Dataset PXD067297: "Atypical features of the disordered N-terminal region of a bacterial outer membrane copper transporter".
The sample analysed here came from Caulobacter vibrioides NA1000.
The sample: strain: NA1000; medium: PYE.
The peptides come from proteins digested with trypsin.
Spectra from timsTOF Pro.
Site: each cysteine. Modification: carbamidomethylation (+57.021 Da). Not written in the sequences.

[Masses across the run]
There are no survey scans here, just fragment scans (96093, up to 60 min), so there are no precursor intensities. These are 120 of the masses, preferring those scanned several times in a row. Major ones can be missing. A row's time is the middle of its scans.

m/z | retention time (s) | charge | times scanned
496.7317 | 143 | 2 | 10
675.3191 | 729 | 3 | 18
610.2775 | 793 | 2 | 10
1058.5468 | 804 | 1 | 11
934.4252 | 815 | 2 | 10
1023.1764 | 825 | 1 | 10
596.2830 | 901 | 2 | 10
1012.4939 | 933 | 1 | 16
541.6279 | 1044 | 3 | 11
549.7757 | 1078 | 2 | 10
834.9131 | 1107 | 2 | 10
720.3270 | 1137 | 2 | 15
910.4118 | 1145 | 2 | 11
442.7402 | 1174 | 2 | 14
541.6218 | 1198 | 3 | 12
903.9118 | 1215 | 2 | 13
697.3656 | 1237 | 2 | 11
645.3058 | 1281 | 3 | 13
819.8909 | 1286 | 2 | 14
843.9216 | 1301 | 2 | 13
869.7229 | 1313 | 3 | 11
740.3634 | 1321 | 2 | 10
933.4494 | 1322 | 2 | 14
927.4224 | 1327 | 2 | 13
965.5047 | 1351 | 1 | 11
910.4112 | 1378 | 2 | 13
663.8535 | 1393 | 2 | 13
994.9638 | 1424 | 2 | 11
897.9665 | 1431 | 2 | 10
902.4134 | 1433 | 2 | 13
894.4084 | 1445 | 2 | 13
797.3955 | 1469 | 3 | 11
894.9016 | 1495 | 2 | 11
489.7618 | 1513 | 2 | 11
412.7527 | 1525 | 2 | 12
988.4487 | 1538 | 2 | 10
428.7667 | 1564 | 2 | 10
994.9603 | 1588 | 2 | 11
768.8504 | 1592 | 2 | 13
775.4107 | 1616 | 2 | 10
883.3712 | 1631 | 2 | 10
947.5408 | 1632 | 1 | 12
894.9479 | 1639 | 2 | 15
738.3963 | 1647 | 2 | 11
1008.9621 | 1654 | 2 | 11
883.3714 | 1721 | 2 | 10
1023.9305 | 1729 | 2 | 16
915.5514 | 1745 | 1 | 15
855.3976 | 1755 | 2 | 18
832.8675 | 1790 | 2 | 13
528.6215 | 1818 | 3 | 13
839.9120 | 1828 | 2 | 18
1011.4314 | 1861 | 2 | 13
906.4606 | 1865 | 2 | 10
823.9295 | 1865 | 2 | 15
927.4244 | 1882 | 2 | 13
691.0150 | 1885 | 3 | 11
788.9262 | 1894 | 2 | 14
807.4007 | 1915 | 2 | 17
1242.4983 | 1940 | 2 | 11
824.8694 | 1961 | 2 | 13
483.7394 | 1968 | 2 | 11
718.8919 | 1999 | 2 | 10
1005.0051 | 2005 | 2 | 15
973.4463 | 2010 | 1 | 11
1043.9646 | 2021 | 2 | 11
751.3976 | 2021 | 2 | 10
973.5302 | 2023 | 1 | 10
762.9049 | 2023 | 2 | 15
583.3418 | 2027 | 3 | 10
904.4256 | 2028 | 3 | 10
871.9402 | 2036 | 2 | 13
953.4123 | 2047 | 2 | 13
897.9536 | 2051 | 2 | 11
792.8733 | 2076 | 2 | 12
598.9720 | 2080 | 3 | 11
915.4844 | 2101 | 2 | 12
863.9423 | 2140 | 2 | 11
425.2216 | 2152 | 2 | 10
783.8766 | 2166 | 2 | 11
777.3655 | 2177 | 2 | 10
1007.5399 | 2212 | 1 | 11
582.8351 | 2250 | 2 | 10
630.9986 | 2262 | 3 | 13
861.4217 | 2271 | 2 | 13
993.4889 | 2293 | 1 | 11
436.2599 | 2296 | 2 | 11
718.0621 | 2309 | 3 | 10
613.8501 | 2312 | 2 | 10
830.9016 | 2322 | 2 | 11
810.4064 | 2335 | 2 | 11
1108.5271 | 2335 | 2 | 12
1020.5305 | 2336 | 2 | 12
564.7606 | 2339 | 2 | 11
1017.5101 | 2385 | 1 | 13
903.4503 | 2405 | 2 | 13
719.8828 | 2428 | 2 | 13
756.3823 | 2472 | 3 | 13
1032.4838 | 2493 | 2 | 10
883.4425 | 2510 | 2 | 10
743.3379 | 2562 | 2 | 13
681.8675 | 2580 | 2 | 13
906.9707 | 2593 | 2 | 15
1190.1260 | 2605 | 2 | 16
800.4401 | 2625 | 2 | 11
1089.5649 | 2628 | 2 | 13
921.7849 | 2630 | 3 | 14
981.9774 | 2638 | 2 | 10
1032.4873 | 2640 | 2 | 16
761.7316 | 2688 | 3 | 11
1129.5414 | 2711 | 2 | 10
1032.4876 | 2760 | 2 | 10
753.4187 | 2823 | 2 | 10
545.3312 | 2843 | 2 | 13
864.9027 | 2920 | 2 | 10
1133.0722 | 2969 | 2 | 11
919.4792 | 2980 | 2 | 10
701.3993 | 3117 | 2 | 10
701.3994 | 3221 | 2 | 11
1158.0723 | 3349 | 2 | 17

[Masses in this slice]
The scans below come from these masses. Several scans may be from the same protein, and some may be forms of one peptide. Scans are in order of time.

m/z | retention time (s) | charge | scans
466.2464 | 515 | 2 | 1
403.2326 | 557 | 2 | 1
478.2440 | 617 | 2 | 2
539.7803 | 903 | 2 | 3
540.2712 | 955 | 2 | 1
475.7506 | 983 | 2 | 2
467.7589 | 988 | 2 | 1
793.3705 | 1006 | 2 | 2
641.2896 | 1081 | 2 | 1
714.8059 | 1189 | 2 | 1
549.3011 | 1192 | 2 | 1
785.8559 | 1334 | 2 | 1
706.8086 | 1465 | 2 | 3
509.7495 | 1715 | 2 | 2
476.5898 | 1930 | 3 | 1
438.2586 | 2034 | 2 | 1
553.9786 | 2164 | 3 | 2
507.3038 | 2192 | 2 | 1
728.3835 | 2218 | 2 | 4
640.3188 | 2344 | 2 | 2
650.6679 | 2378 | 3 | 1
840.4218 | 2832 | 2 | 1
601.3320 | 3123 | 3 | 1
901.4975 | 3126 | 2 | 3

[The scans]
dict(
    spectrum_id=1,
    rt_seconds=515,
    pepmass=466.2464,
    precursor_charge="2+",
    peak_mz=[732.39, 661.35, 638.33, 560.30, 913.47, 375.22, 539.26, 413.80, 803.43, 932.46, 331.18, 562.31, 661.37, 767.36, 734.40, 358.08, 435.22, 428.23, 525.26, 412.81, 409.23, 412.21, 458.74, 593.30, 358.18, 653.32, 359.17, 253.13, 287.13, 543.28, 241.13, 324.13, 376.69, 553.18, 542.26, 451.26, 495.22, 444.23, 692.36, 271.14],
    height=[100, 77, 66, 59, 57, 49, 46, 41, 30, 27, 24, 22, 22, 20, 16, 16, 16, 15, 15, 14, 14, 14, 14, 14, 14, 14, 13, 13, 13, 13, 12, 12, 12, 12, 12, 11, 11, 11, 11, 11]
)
Annotated peaks:
- y3 +VEK, 375.22
- y5 +GQ, 560.30
- y6 +T, 661.35
- y6(2+), 331.18
- y7 +A, 732.39
- y8 +A, 803.43
- b3 +QAA, 271.14
- y5-NH3, 543.28
- b3-H2O, 253.13
- b6-H2O, 539.26
- b7-H2O, 638.33
- b8-H2O, 767.36
- int TGQ, 287.13
Peptide: QAATGQVEK
Certainty: confident

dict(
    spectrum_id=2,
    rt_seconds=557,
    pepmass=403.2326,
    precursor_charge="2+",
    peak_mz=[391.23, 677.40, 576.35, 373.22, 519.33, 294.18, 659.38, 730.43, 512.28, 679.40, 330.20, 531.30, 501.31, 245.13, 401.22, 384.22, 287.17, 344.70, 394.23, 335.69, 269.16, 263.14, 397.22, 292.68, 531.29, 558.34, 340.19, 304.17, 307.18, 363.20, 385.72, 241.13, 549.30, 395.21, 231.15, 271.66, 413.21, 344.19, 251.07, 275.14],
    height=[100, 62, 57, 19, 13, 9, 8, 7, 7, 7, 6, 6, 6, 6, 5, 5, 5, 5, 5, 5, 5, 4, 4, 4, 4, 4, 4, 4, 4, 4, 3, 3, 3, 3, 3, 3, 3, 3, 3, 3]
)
Annotated peaks:
- y2 +FK, 294.18
- y3 +P, 391.23
- y4 +K, 519.33
- y5 +G, 576.35
- y6 +T, 677.40
- b6, 512.28
- y3-H2O, 373.22
- y6-H2O, 659.38
- y6-H2O(2+), 330.20
- y7-H2O, 730.43
- b5-H2O, 397.22
- prec-H2O(2+), 394.23
- int PF, 245.13
- int TGKP, 384.22
Peptide: GATGKPFK
Certainty: confident

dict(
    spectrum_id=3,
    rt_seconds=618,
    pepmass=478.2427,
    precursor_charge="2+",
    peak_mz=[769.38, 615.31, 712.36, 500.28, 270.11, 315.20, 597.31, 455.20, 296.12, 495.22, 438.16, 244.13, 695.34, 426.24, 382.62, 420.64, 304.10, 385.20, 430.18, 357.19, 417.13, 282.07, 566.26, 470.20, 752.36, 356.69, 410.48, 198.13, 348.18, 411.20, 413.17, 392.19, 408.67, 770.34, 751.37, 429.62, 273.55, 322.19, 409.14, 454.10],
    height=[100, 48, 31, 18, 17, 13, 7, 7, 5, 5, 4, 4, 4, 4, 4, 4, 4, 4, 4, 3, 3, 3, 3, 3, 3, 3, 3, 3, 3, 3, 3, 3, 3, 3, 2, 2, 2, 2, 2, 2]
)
Annotated peaks:
- y3 +PAK, 315.20
- y5 +GQ, 500.28
- y6 +D, 615.31
- y7 +P, 712.36
- y7(2+), 356.69
- y8 +G, 769.38
- y8(2+), 385.20
- b3 +SVG, 244.13
- y4-NH3, 426.24
- y6-H2O, 597.31
- y7-NH3, 695.34
- y8-H2O, 751.37
- y8-NH3, 752.36
- b6-H2O, 495.22
- int GPD, 270.11
Peptide: SVGPDGQPAK
Certainty: fairly confident

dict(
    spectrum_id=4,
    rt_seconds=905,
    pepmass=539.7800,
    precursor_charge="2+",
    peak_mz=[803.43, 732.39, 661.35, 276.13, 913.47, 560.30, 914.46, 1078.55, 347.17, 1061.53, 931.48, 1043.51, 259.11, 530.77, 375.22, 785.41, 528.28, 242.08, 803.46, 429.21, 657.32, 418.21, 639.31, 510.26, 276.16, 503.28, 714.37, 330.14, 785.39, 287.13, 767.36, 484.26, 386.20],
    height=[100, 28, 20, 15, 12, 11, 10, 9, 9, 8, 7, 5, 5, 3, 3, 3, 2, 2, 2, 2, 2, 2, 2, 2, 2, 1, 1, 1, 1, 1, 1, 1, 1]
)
Compared with scan 1, this peptide measures about 147.07 Da heavier. The peaks in common include scan 1's y3, y5, y6, y7 and y8. Shifted by that mass: that scan's b3 to 418.21 (b4 here).
Annotated peaks:
- y2 +EK, 276.16
- y3 +V, 375.22
- y4 +Q, 503.28
- y5 +G, 560.30
- y6 +T, 661.35
- y7 +A, 732.39
- y8 +A, 803.43
- y9 +Q, 931.48
- b2 +FQ, 276.13
- b3 +A, 347.17
- b4 +A, 418.21
- y7-H2O, 714.37
- y8-H2O, 785.41
- y9-H2O, 913.47
- y9-NH3, 914.46
- b2-NH3, 259.11
- b3-NH3, 330.14
- b8-H2O, 785.39
- prec, 1078.55
- int TGQ, 287.13
- int TGQV, 386.20
Peptide: FQAATGQVEK
Certainty: confident

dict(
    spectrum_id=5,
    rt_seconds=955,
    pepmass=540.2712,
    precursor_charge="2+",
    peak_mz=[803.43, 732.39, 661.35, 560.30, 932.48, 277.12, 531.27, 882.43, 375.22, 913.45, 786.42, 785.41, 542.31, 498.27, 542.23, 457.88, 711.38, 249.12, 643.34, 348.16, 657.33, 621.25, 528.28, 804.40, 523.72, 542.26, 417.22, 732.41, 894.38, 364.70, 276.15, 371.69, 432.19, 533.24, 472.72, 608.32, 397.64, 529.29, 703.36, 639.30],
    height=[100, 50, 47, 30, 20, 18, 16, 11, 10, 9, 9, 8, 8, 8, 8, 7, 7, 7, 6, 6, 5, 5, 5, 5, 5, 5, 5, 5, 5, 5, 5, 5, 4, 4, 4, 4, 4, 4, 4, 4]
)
Against scan 4, the neutral mass is about 0.98 Da heavier. Shared peaks include scan 4's y3, y5, y6, y7 and y8. Moved by the same mass: scan 4's b2 to 277.12, b3 to 348.16, y9 to 932.48.
Annotated peaks:
- y3 +VEK, 375.22
- y5 +GQ, 560.30
- y6 +T, 661.35
- y7 +A, 732.39
- y8 +A, 803.43
- y9 +Q[+0.9840], 932.48
- b2 +FQ[+0.9840], 277.12
- b3 +A, 348.16
- y6-H2O, 643.34
- y8-H2O, 785.41
- a2, 249.12
- prec-H2O(2+), 531.27
Peptide: FQ[+0.9840]AATGQVEK
Certainty: confident

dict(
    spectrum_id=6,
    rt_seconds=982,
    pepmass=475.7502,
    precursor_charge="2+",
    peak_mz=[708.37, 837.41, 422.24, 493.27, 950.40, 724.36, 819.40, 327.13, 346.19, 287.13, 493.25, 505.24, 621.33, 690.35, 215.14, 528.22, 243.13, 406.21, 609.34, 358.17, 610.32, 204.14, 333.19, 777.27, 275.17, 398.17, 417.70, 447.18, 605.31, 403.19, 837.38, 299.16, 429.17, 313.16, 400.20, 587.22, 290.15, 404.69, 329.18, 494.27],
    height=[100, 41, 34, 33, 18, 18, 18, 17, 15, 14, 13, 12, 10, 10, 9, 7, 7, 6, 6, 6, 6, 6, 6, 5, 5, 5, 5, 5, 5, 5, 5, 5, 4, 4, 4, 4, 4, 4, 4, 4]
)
Annotated peaks:
- y2 +GK, 204.14
- y3 +A, 275.17
- y4 +F, 422.24
- y5 +A, 493.27
- y6 +Q, 621.33
- y7 +S, 708.37
- y8 +E, 837.41
- b2 +IE, 243.13
- y7-H2O, 690.35
- y8-H2O, 819.40
- a2, 215.14
Peptide: IESQAFAGK
Certainty: confident

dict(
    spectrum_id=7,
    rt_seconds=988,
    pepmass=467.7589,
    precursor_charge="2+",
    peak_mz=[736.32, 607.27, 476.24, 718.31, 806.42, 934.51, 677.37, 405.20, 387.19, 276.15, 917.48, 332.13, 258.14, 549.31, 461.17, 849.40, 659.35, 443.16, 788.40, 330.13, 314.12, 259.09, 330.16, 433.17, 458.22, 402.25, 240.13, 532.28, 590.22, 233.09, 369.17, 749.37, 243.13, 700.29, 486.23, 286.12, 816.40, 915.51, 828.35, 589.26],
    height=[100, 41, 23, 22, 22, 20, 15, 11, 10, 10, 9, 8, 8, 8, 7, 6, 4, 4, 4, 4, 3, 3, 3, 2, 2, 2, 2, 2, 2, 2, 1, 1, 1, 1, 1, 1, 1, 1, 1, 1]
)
Annotated peaks:
- y3 +NLR, 402.25
- y4 +F, 549.31
- y5 +Q, 677.37
- y6 +E, 806.42
- b2 +KE, 258.14
- y4-NH3, 532.28
- y6-H2O, 788.40
- b2-H2O, 240.13
- b3-NH3, 369.17
- prec, 934.51
Peptide: KEQFNLR
Certainty: fairly confident
Another precursor seems to contribute: SLEMAEEK, charge 2, m/z 468.72; its peaks: y2 276.15, b3 330.16, y3 405.20, y4 476.24, y5 607.27, y6 736.32, y7 849.40

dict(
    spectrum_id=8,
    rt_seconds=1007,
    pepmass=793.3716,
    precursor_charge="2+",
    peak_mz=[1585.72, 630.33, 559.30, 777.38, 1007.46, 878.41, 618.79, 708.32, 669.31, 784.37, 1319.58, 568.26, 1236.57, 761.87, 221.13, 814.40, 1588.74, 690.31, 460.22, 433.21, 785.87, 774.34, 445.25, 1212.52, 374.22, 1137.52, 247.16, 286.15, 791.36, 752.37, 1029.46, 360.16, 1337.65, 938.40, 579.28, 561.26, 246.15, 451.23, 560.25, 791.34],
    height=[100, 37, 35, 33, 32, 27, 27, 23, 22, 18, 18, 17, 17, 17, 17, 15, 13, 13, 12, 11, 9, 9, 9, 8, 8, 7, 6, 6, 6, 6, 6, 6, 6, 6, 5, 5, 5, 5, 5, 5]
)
Annotated peaks:
- y2 +AR, 246.15
- y4 +GA, 374.22
- y5 +A, 445.25
- y6 +N, 559.30
- y7 +A, 630.33
- y8 +M[+15.9949], 777.38
- y9 +T, 878.41
- y10 +E, 1007.46
- y11(2+) +Q, 568.26
- y12 +T, 1236.57
- y12(2+), 618.79
- y13(2+) +T, 669.31
- b4, 451.23
- b5 +Q, 579.28
- b6 +E, 708.32
- b11, 1212.52
- y13-H2O, 1319.58
- b4-H2O, 433.21
- b5-H2O, 561.26
- b6-H2O, 690.31
- b7-H2O, 791.36
- b8-H2O, 938.40
- a2, 221.13
- prec-H2O(2+), 784.37
- prec, 1585.72
Peptide: TFTTQETM[+15.9949]ANAGAAR
Certainty: confident

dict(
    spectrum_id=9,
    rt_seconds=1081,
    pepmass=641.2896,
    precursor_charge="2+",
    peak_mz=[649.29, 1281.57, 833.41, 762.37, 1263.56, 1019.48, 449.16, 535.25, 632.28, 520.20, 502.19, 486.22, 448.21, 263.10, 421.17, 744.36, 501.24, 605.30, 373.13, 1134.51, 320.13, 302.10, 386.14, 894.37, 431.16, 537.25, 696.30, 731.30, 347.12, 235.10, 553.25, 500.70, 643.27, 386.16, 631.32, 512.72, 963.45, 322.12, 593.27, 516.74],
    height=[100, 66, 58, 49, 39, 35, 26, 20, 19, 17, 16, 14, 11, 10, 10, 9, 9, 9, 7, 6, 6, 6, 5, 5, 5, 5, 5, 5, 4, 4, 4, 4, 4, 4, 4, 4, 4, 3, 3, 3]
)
Annotated peaks:
- y4, 448.21
- y5 +S, 535.25
- y6 +N, 649.29
- y7 +I, 762.37
- y8 +A, 833.41
- y10 +GE, 1019.48
- y11 +D, 1134.51
- b2 +FD, 263.10
- b3 +G, 320.13
- b4 +E, 449.16
- b5 +A, 520.20
- y7-H2O, 744.36
- y10-H2O(2+), 501.24
- b4-H2O, 431.16
- b5-H2O, 502.19
- a2, 235.10
- a4, 421.17
- prec-H2O(2+), 632.28
- prec, 1281.57
- int DGEA, 373.13
Peptide: FDGEAINSSEGR
Certainty: confident

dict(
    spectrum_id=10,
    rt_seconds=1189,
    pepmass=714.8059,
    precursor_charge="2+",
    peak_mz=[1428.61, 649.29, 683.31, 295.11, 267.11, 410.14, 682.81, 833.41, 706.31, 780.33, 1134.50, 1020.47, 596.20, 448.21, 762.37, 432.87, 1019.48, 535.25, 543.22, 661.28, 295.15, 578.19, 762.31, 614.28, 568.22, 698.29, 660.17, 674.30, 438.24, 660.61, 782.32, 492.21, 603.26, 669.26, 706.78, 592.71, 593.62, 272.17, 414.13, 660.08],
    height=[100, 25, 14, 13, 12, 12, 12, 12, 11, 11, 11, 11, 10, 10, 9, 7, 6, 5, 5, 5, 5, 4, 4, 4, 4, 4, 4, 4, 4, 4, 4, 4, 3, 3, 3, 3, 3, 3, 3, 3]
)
Against scan 9, this peptide measures about 147.03 Da heavier. Recurring here: that scan's y4, y5, y6, y7, y8, y10 and y11. Shifted by that mass: that scan's b2 to 410.14 (b3 here), b4 to 596.20 (b5 here).
Annotated peaks:
- y4, 448.21
- y5 +S, 535.25
- y6 +N, 649.29
- y7 +I, 762.37
- y8 +A, 833.41
- y10 +GE, 1019.48
- y11 +D, 1134.50
- b2 +M[+15.9949]F, 295.11
- b3 +D, 410.14
- b5 +GE, 596.20
- b7 +AI, 780.33
- b5-H2O, 578.19
- b7-H2O, 762.31
- a2, 267.11
- prec-CH4SO(2+), 682.81
- prec-NH3(2+), 706.31
- prec, 1428.61
- prec-CH4SO(2+) isotope, 683.31
Peptide: M[+15.9949]FDGEAINSSEGR
Certainty: confident

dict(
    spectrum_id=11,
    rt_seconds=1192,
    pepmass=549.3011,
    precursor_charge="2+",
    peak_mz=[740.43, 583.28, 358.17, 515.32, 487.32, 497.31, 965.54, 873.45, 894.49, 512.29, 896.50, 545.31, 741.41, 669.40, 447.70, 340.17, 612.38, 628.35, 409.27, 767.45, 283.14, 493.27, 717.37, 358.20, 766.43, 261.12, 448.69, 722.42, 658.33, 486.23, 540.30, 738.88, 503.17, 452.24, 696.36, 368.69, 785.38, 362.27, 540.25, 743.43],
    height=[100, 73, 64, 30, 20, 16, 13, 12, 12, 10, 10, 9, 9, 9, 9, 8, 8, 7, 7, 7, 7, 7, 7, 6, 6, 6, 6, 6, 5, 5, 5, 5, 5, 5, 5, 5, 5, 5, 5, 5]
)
Annotated peaks:
- y4, 261.12
- y5 +P, 358.17
- y7 +GA, 486.23
- y8 +P, 583.28
- y9 +L, 696.36
- b5, 515.32
- b6 +P, 612.38
- b7 +G, 669.40
- b8 +A, 740.43
- b10 +PG, 894.49
- b11 +A, 965.54
- b5-H2O, 497.31
- b8-H2O, 722.42
- a5, 487.32
- prec-H2O(2+), 540.30
Peptide: KTTALPGAPGAGG
Certainty: confident

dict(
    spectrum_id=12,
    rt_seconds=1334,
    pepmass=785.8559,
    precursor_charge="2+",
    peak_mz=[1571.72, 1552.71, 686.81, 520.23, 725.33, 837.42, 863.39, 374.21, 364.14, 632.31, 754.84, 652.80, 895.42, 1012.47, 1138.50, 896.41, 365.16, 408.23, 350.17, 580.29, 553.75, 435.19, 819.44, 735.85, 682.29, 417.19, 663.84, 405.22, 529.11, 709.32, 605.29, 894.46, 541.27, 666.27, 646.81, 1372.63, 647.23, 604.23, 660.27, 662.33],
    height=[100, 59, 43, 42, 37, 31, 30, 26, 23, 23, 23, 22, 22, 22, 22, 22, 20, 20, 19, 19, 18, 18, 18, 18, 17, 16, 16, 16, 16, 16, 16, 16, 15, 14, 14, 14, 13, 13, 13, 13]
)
Annotated peaks: -
Peptide: unassigned

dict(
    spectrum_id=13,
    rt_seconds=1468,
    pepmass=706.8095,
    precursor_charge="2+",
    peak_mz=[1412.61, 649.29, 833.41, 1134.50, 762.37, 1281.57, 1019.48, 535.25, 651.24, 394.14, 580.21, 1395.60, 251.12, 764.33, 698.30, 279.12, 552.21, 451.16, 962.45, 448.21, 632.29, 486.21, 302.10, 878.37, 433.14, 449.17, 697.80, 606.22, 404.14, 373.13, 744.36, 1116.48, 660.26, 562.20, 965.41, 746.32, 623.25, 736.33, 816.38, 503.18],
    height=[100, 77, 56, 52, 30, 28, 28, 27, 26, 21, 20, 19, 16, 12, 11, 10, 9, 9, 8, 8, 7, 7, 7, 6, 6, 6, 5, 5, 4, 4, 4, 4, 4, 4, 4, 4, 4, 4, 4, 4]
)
Relative to scan 10, this peptide measures about 15.99 Da lighter. Shared peaks include that scan's y4, y5, y6, y7, y8, y10 and y11. Shifted by that mass: that scan's b2 to 279.12, b3 to 394.14, b5 to 580.21, b7 to 764.33.
Annotated peaks:
- y4, 448.21
- y5 +S, 535.25
- y6 +N, 649.29
- y7 +I, 762.37
- y8 +A, 833.41
- y9 +E, 962.45
- y10 +G, 1019.48
- y11 +D, 1134.50
- y12 +F, 1281.57
- b2 +MF, 279.12
- b3 +D, 394.14
- b4 +G, 451.16
- b5 +E, 580.21
- b6 +A, 651.24
- b7 +I, 764.33
- b8 +N, 878.37
- y8-NH3, 816.38
- y12-H2O(2+), 632.29
- b5-H2O, 562.20
- b7-H2O, 746.32
- a2, 251.12
- a5, 552.21
- a6, 623.25
- a7, 736.33
- prec-H2O(2+), 697.80
- prec-NH3(2+), 698.30
- prec, 1412.61
- int DGE, 302.10
- int DGEA, 373.13
- int FDGE, 449.17
Peptide: MFDGEAINSSEGR
Certainty: confident

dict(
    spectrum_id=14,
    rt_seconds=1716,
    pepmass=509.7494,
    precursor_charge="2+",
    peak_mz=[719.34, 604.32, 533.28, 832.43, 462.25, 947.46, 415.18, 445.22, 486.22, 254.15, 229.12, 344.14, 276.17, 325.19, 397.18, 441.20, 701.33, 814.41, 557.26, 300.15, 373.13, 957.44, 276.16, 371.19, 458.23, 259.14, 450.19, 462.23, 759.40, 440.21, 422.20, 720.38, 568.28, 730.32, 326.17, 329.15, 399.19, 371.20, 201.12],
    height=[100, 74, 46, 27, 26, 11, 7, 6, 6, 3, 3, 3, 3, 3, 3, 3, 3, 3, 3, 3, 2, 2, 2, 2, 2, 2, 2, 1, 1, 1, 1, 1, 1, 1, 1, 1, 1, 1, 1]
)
Annotated peaks:
- y2 +TR, 276.17
- y3 +W, 462.25
- y4 +A, 533.28
- y5 +A, 604.32
- y6 +D, 719.34
- y7 +L, 832.43
- y8 +D, 947.46
- b3 +ADL, 300.15
- b4 +D, 415.18
- b5 +A, 486.22
- b6 +A, 557.26
- y2-NH3, 259.14
- y3-NH3, 445.22
- y6-H2O, 701.33
- y7-H2O, 814.41
- a5, 458.23
- int DL-CO, 201.12
- int DL, 229.12
- int DLD, 344.14
Peptide: ADLDAAWTR
Certainty: confident

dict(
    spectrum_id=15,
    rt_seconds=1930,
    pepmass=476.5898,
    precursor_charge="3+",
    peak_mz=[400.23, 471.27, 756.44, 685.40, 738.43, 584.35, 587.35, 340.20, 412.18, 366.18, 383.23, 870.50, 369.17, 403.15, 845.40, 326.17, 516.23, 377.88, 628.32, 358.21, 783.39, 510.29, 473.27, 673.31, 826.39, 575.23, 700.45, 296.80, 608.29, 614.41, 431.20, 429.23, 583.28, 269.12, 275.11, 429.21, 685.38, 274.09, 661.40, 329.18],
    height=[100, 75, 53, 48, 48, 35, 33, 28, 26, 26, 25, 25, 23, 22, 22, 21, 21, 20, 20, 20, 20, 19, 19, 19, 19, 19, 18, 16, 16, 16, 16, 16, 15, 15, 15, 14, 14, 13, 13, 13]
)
Annotated peaks:
- y3 +PQR, 400.23
- y4 +A, 471.27
- y5 +L, 584.35
- y6 +T, 685.40
- y7 +A, 756.44
- y7-H2O, 738.43
- b5-H2O, 412.18
- b9-H2O, 826.39
- int TLAP, 383.23
- int SDAE, 403.15
Peptide: GVSDAEIATLAPQR
Certainty: fairly confident

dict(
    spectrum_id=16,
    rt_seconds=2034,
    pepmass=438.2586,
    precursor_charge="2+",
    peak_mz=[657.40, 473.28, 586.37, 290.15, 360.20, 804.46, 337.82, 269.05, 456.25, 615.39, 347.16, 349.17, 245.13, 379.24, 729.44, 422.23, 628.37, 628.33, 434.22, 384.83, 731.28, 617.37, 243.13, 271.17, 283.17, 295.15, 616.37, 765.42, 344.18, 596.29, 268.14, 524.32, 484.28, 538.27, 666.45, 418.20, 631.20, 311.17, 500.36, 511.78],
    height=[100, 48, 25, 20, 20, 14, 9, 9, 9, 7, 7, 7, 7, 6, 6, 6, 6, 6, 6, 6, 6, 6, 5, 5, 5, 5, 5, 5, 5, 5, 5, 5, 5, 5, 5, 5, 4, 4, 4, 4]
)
Annotated peaks:
- y3 +GQR, 360.20
- y4 +L, 473.28
- y5 +I, 586.37
- y6 +A, 657.40
- y7 +F, 804.46
- b3 +AFA, 290.15
- y4-NH3, 456.25
Peptide: AFAILGQR
Certainty: confident

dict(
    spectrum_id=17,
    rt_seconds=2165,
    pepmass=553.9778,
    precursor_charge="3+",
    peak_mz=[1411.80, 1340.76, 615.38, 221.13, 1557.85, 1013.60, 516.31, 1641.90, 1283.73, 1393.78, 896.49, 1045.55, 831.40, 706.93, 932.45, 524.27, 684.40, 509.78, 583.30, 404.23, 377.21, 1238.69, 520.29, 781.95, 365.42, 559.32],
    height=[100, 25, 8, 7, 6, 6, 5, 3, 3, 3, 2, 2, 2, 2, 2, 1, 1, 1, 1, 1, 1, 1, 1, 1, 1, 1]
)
Annotated peaks:
- y4, 516.31
- y5 +V, 615.38
- y9, 1013.60
- y11 +NR, 1283.73
- y12 +G, 1340.76
- y13 +A, 1411.80
- b8, 831.40
- b9 +T, 932.45
- b10 +L, 1045.55
- y13-H2O, 1393.78
- a2, 221.13
Peptide: TFAGNRPSTLVLLDR
Certainty: confident

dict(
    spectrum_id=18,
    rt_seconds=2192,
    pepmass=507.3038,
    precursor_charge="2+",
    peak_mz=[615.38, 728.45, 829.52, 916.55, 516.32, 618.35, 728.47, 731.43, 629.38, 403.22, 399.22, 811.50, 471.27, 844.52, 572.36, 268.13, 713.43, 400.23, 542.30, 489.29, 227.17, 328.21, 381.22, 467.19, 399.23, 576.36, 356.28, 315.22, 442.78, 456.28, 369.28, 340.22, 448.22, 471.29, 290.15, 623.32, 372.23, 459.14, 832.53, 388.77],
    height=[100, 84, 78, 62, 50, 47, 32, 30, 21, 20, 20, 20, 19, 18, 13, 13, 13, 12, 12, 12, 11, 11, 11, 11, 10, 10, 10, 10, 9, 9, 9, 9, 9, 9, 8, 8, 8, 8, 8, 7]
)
Annotated peaks:
- y2 +DR, 290.15
- y3 +L, 403.22
- y4 +L, 516.32
- y5 +V, 615.38
- y6 +L, 728.47
- y7 +T, 829.52
- y8 +S, 916.55
- b4, 399.22
- y7-H2O, 811.50
- b3-H2O, 268.13
- b4-H2O, 381.22
Peptide: PSTLVLLDR
Certainty: confident

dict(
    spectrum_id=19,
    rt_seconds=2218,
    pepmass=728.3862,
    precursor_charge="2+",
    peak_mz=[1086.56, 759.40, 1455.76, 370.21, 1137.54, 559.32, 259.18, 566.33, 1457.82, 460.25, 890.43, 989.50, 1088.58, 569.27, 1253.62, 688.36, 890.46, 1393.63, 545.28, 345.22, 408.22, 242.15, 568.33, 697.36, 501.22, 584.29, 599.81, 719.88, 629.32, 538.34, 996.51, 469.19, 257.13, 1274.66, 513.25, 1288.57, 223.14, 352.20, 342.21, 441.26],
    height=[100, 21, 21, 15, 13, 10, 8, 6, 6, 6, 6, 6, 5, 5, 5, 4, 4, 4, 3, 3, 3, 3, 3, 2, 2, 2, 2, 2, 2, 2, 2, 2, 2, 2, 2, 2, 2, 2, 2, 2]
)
Annotated peaks:
- y3 +AVR, 345.22
- y4 +D, 460.25
- y5 +V, 559.32
- y6 +E, 688.36
- y7 +A, 759.40
- y8 +M, 890.43
- y9 +V, 989.50
- y10 +P, 1086.56
- b3 +ALG, 242.15
- b4 +Q, 370.21
- b6 +PV, 566.33
- b7 +M, 697.36
- b10 +AEV, 996.51
- y12-H2O, 1253.62
- b4-H2O, 352.20
- a4, 342.21
- prec, 1455.76
Peptide: ALGQPVMAEVDAVR
Certainty: confident

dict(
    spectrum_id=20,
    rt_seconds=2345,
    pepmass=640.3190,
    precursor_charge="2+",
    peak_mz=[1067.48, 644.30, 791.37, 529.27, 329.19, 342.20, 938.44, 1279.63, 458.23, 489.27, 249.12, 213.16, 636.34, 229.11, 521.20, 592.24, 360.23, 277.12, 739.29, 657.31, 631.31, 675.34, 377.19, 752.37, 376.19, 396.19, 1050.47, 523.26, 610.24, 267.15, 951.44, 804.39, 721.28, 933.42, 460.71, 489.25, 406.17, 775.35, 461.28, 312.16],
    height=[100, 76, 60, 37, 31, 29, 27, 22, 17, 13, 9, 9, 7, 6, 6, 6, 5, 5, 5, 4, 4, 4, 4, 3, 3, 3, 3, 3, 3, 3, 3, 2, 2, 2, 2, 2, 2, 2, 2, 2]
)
Annotated peaks:
- y3 +PGR, 329.19
- y4 +E, 458.23
- y5 +A, 529.27
- y6 +D, 644.30
- y7 +F, 791.37
- y7(2+), 396.19
- y8 +F, 938.44
- y9 +E, 1067.48
- b2 +IV, 213.16
- b3 +E, 342.20
- b4 +F, 489.27
- b5 +F, 636.34
- b8 +DAE, 951.44
- y3-NH3, 312.16
- y8-H2O(2+), 460.71
- b7-H2O, 804.39
- b8-H2O, 933.42
- a4, 461.28
- prec-H2O(2+), 631.31
- prec, 1279.63
- int EF-CO, 249.12
- int EF, 277.12
- int VEF, 376.19
- int VEFF, 523.26
Peptide: IVEFFDAEPGR
Certainty: confident

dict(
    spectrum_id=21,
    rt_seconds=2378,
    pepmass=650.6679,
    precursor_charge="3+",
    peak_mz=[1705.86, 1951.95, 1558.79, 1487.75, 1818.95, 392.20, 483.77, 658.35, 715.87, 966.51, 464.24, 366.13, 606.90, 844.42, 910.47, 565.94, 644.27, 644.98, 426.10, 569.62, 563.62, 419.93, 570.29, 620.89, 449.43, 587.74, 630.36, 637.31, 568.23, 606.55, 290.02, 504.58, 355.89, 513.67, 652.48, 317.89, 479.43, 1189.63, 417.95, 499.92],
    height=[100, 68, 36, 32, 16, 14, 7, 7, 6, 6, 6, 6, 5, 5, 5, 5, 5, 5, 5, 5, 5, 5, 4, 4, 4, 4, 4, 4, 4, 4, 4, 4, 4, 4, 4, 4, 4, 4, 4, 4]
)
Annotated peaks:
- y6, 630.36
- y12(2+), 658.35
- y13(2+) +D, 715.87
- y14 +G, 1487.75
- y15 +A, 1558.79
- y16 +F, 1705.86
- y17 +L, 1818.95
- b3 +MLF, 392.20
- y16-H2O(2+), 844.42
- prec-NH3(3+), 644.98
Peptide: MLFAGDKPMDLTNNAALK
Certainty: fairly confident

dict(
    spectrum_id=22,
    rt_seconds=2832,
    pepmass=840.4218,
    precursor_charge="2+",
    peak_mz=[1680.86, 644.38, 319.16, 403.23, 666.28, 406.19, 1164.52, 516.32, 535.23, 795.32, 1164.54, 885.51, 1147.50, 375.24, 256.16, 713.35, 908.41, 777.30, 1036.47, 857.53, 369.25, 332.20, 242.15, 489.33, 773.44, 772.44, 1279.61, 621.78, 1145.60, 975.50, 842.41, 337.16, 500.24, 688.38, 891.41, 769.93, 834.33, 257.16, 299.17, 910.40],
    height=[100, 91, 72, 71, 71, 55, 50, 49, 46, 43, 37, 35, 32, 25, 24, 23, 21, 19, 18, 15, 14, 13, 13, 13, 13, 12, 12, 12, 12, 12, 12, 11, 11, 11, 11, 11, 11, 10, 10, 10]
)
Annotated peaks:
- y3 +N[+0.9840]GK, 319.16
- y4 +S, 406.19
- y5 +E, 535.23
- y6 +M, 666.28
- y7 +E, 795.32
- y8 +L, 908.41
- y9 +Q, 1036.47
- y10 +Q, 1164.52
- b3 +LAA, 256.16
- b4 +F, 403.23
- b5 +L, 516.32
- b6 +Q, 644.38
- b7 +Q, 772.44
- b8 +L, 885.51
- b10 +EM, 1145.60
- y7-H2O, 777.30
- y10-NH3, 1147.50
- a4, 375.24
- a8, 857.53
- int LQ, 242.15
- int AFL, 332.20
Peptide: LAAFLQQLEMESN[+0.9840]GK
Certainty: fairly confident

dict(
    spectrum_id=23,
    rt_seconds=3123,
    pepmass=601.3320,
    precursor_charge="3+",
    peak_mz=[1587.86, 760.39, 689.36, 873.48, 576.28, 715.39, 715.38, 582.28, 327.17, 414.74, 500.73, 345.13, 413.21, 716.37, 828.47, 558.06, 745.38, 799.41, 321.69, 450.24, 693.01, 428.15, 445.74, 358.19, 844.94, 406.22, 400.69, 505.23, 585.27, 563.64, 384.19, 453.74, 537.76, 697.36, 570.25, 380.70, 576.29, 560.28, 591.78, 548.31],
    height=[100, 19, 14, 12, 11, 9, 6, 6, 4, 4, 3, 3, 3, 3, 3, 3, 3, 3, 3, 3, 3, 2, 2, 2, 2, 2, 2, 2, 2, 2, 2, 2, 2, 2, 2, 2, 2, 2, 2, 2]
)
Annotated peaks:
- y3 +EHK, 413.21
- y4 +Y, 576.28
- y5 +L, 689.36
- y6 +A, 760.39
- y6(2+), 380.70
- y7 +I, 873.48
- y14, 1587.86
- b7, 745.38
- int TPQ, 327.17
Peptide: LTPQTFGALIALYEHK
Certainty: confident

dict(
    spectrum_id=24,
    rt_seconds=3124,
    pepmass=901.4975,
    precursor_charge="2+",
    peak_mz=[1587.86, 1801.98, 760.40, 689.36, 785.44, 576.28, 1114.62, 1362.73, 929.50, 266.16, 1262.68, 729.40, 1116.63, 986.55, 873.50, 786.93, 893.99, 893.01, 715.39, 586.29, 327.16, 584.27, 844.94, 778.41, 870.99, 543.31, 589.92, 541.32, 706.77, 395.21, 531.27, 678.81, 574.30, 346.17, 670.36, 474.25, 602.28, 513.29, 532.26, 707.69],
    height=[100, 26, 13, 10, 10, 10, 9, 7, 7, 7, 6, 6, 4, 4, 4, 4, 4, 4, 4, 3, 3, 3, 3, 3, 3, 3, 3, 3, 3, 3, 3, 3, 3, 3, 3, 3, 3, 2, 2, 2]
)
The same neutral mass as scan 23, at another charge and at about the same time. Shared peaks include scan 23's y4, y5, y6, y7 and y14.
Annotated peaks:
- y4, 576.28
- y5 +L, 689.36
- y6 +A, 760.40
- y7 +I, 873.50
- y8 +L, 986.55
- y10 +GA, 1114.62
- y12 +TF, 1362.73
- y14 +PQ, 1587.86
- y15(2+) +T, 844.94
- b9, 929.50
- y3-H2O, 395.21
- y14-H2O(2+), 785.44
- b6-H2O, 670.36
- prec, 1801.98
Peptide: LTPQTFGALIALYEHK
Certainty: confident

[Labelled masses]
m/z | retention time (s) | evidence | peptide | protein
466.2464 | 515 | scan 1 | QAATGQVEK | rpmC
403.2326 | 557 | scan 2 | GATGKPFK | pgi
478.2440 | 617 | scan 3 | SVGPDGQPAK | pgi
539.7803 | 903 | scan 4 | FQAATGQVEK | rpmC
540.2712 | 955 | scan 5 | FQ[+0.9840]AATGQVEK | rpmC
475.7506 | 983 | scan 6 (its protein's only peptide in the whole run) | IESQAFAGK | BolA protein (A0A0H3CAS4) (rests on one peptide)
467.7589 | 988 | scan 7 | KEQFNLR | rpmC
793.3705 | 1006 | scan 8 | TFTTQETM[+15.9949]ANAGAAR | pgi
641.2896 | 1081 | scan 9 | FDGEAINSSEGR | pgi
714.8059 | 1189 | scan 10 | M[+15.9949]FDGEAINSSEGR | pgi
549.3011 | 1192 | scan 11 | KTTALPGAPGAGG | Tellurium resistance protein terC (A0A0H3CD83)
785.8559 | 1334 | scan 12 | unknown | -
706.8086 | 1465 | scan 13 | MFDGEAINSSEGR | pgi
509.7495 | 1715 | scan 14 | ADLDAAWTR | pgi
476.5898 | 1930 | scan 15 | GVSDAEIATLAPQR | pgi
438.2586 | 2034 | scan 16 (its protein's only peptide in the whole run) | AFAILGQR | TetR-family transcriptional regulator (A0A0H3CBR6) (rests on one peptide)
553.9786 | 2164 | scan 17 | TFAGNRPSTLVLLDR | pgi
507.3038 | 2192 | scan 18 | PSTLVLLDR | pgi
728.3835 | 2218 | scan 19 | ALGQPVMAEVDAVR | pgi
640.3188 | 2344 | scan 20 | IVEFFDAEPGR | pgi
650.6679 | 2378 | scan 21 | MLFAGDKPMDLTNNAALK | Tellurium resistance protein terC (A0A0H3CD83)
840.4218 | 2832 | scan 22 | LAAFLQQLEMESN[+0.9840]GK | pgi
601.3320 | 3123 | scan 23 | LTPQTFGALIALYEHK | pgi
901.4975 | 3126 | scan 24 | LTPQTFGALIALYEHK | pgi

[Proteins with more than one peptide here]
- Scans 1, 4, 5 and 7: 3 peptides of Large ribosomal subunit protein uL29 (rpmC, B8H4E2). These scans cover residues 23-39 of its 63 residues.
- Scans 2, 3, 8, 9, 10, 13, 14, 15, 17, 18, 19, 20, 22, 23 and 24: 13 peptides of Glucose-6-phosphate isomerase (pgi, B8GY92). These scans cover residues 2-10, 23-33, 77-89, 106-119, 136-143, 204-218, 339-363 and 442-486 of its 539 residues.
- Scans 11 and 21: 2 peptides of Tellurium resistance protein terC (CCNA_03796, A0A0H3CD83). These scans cover residues 159-176 and 324-336 of its 336 residues.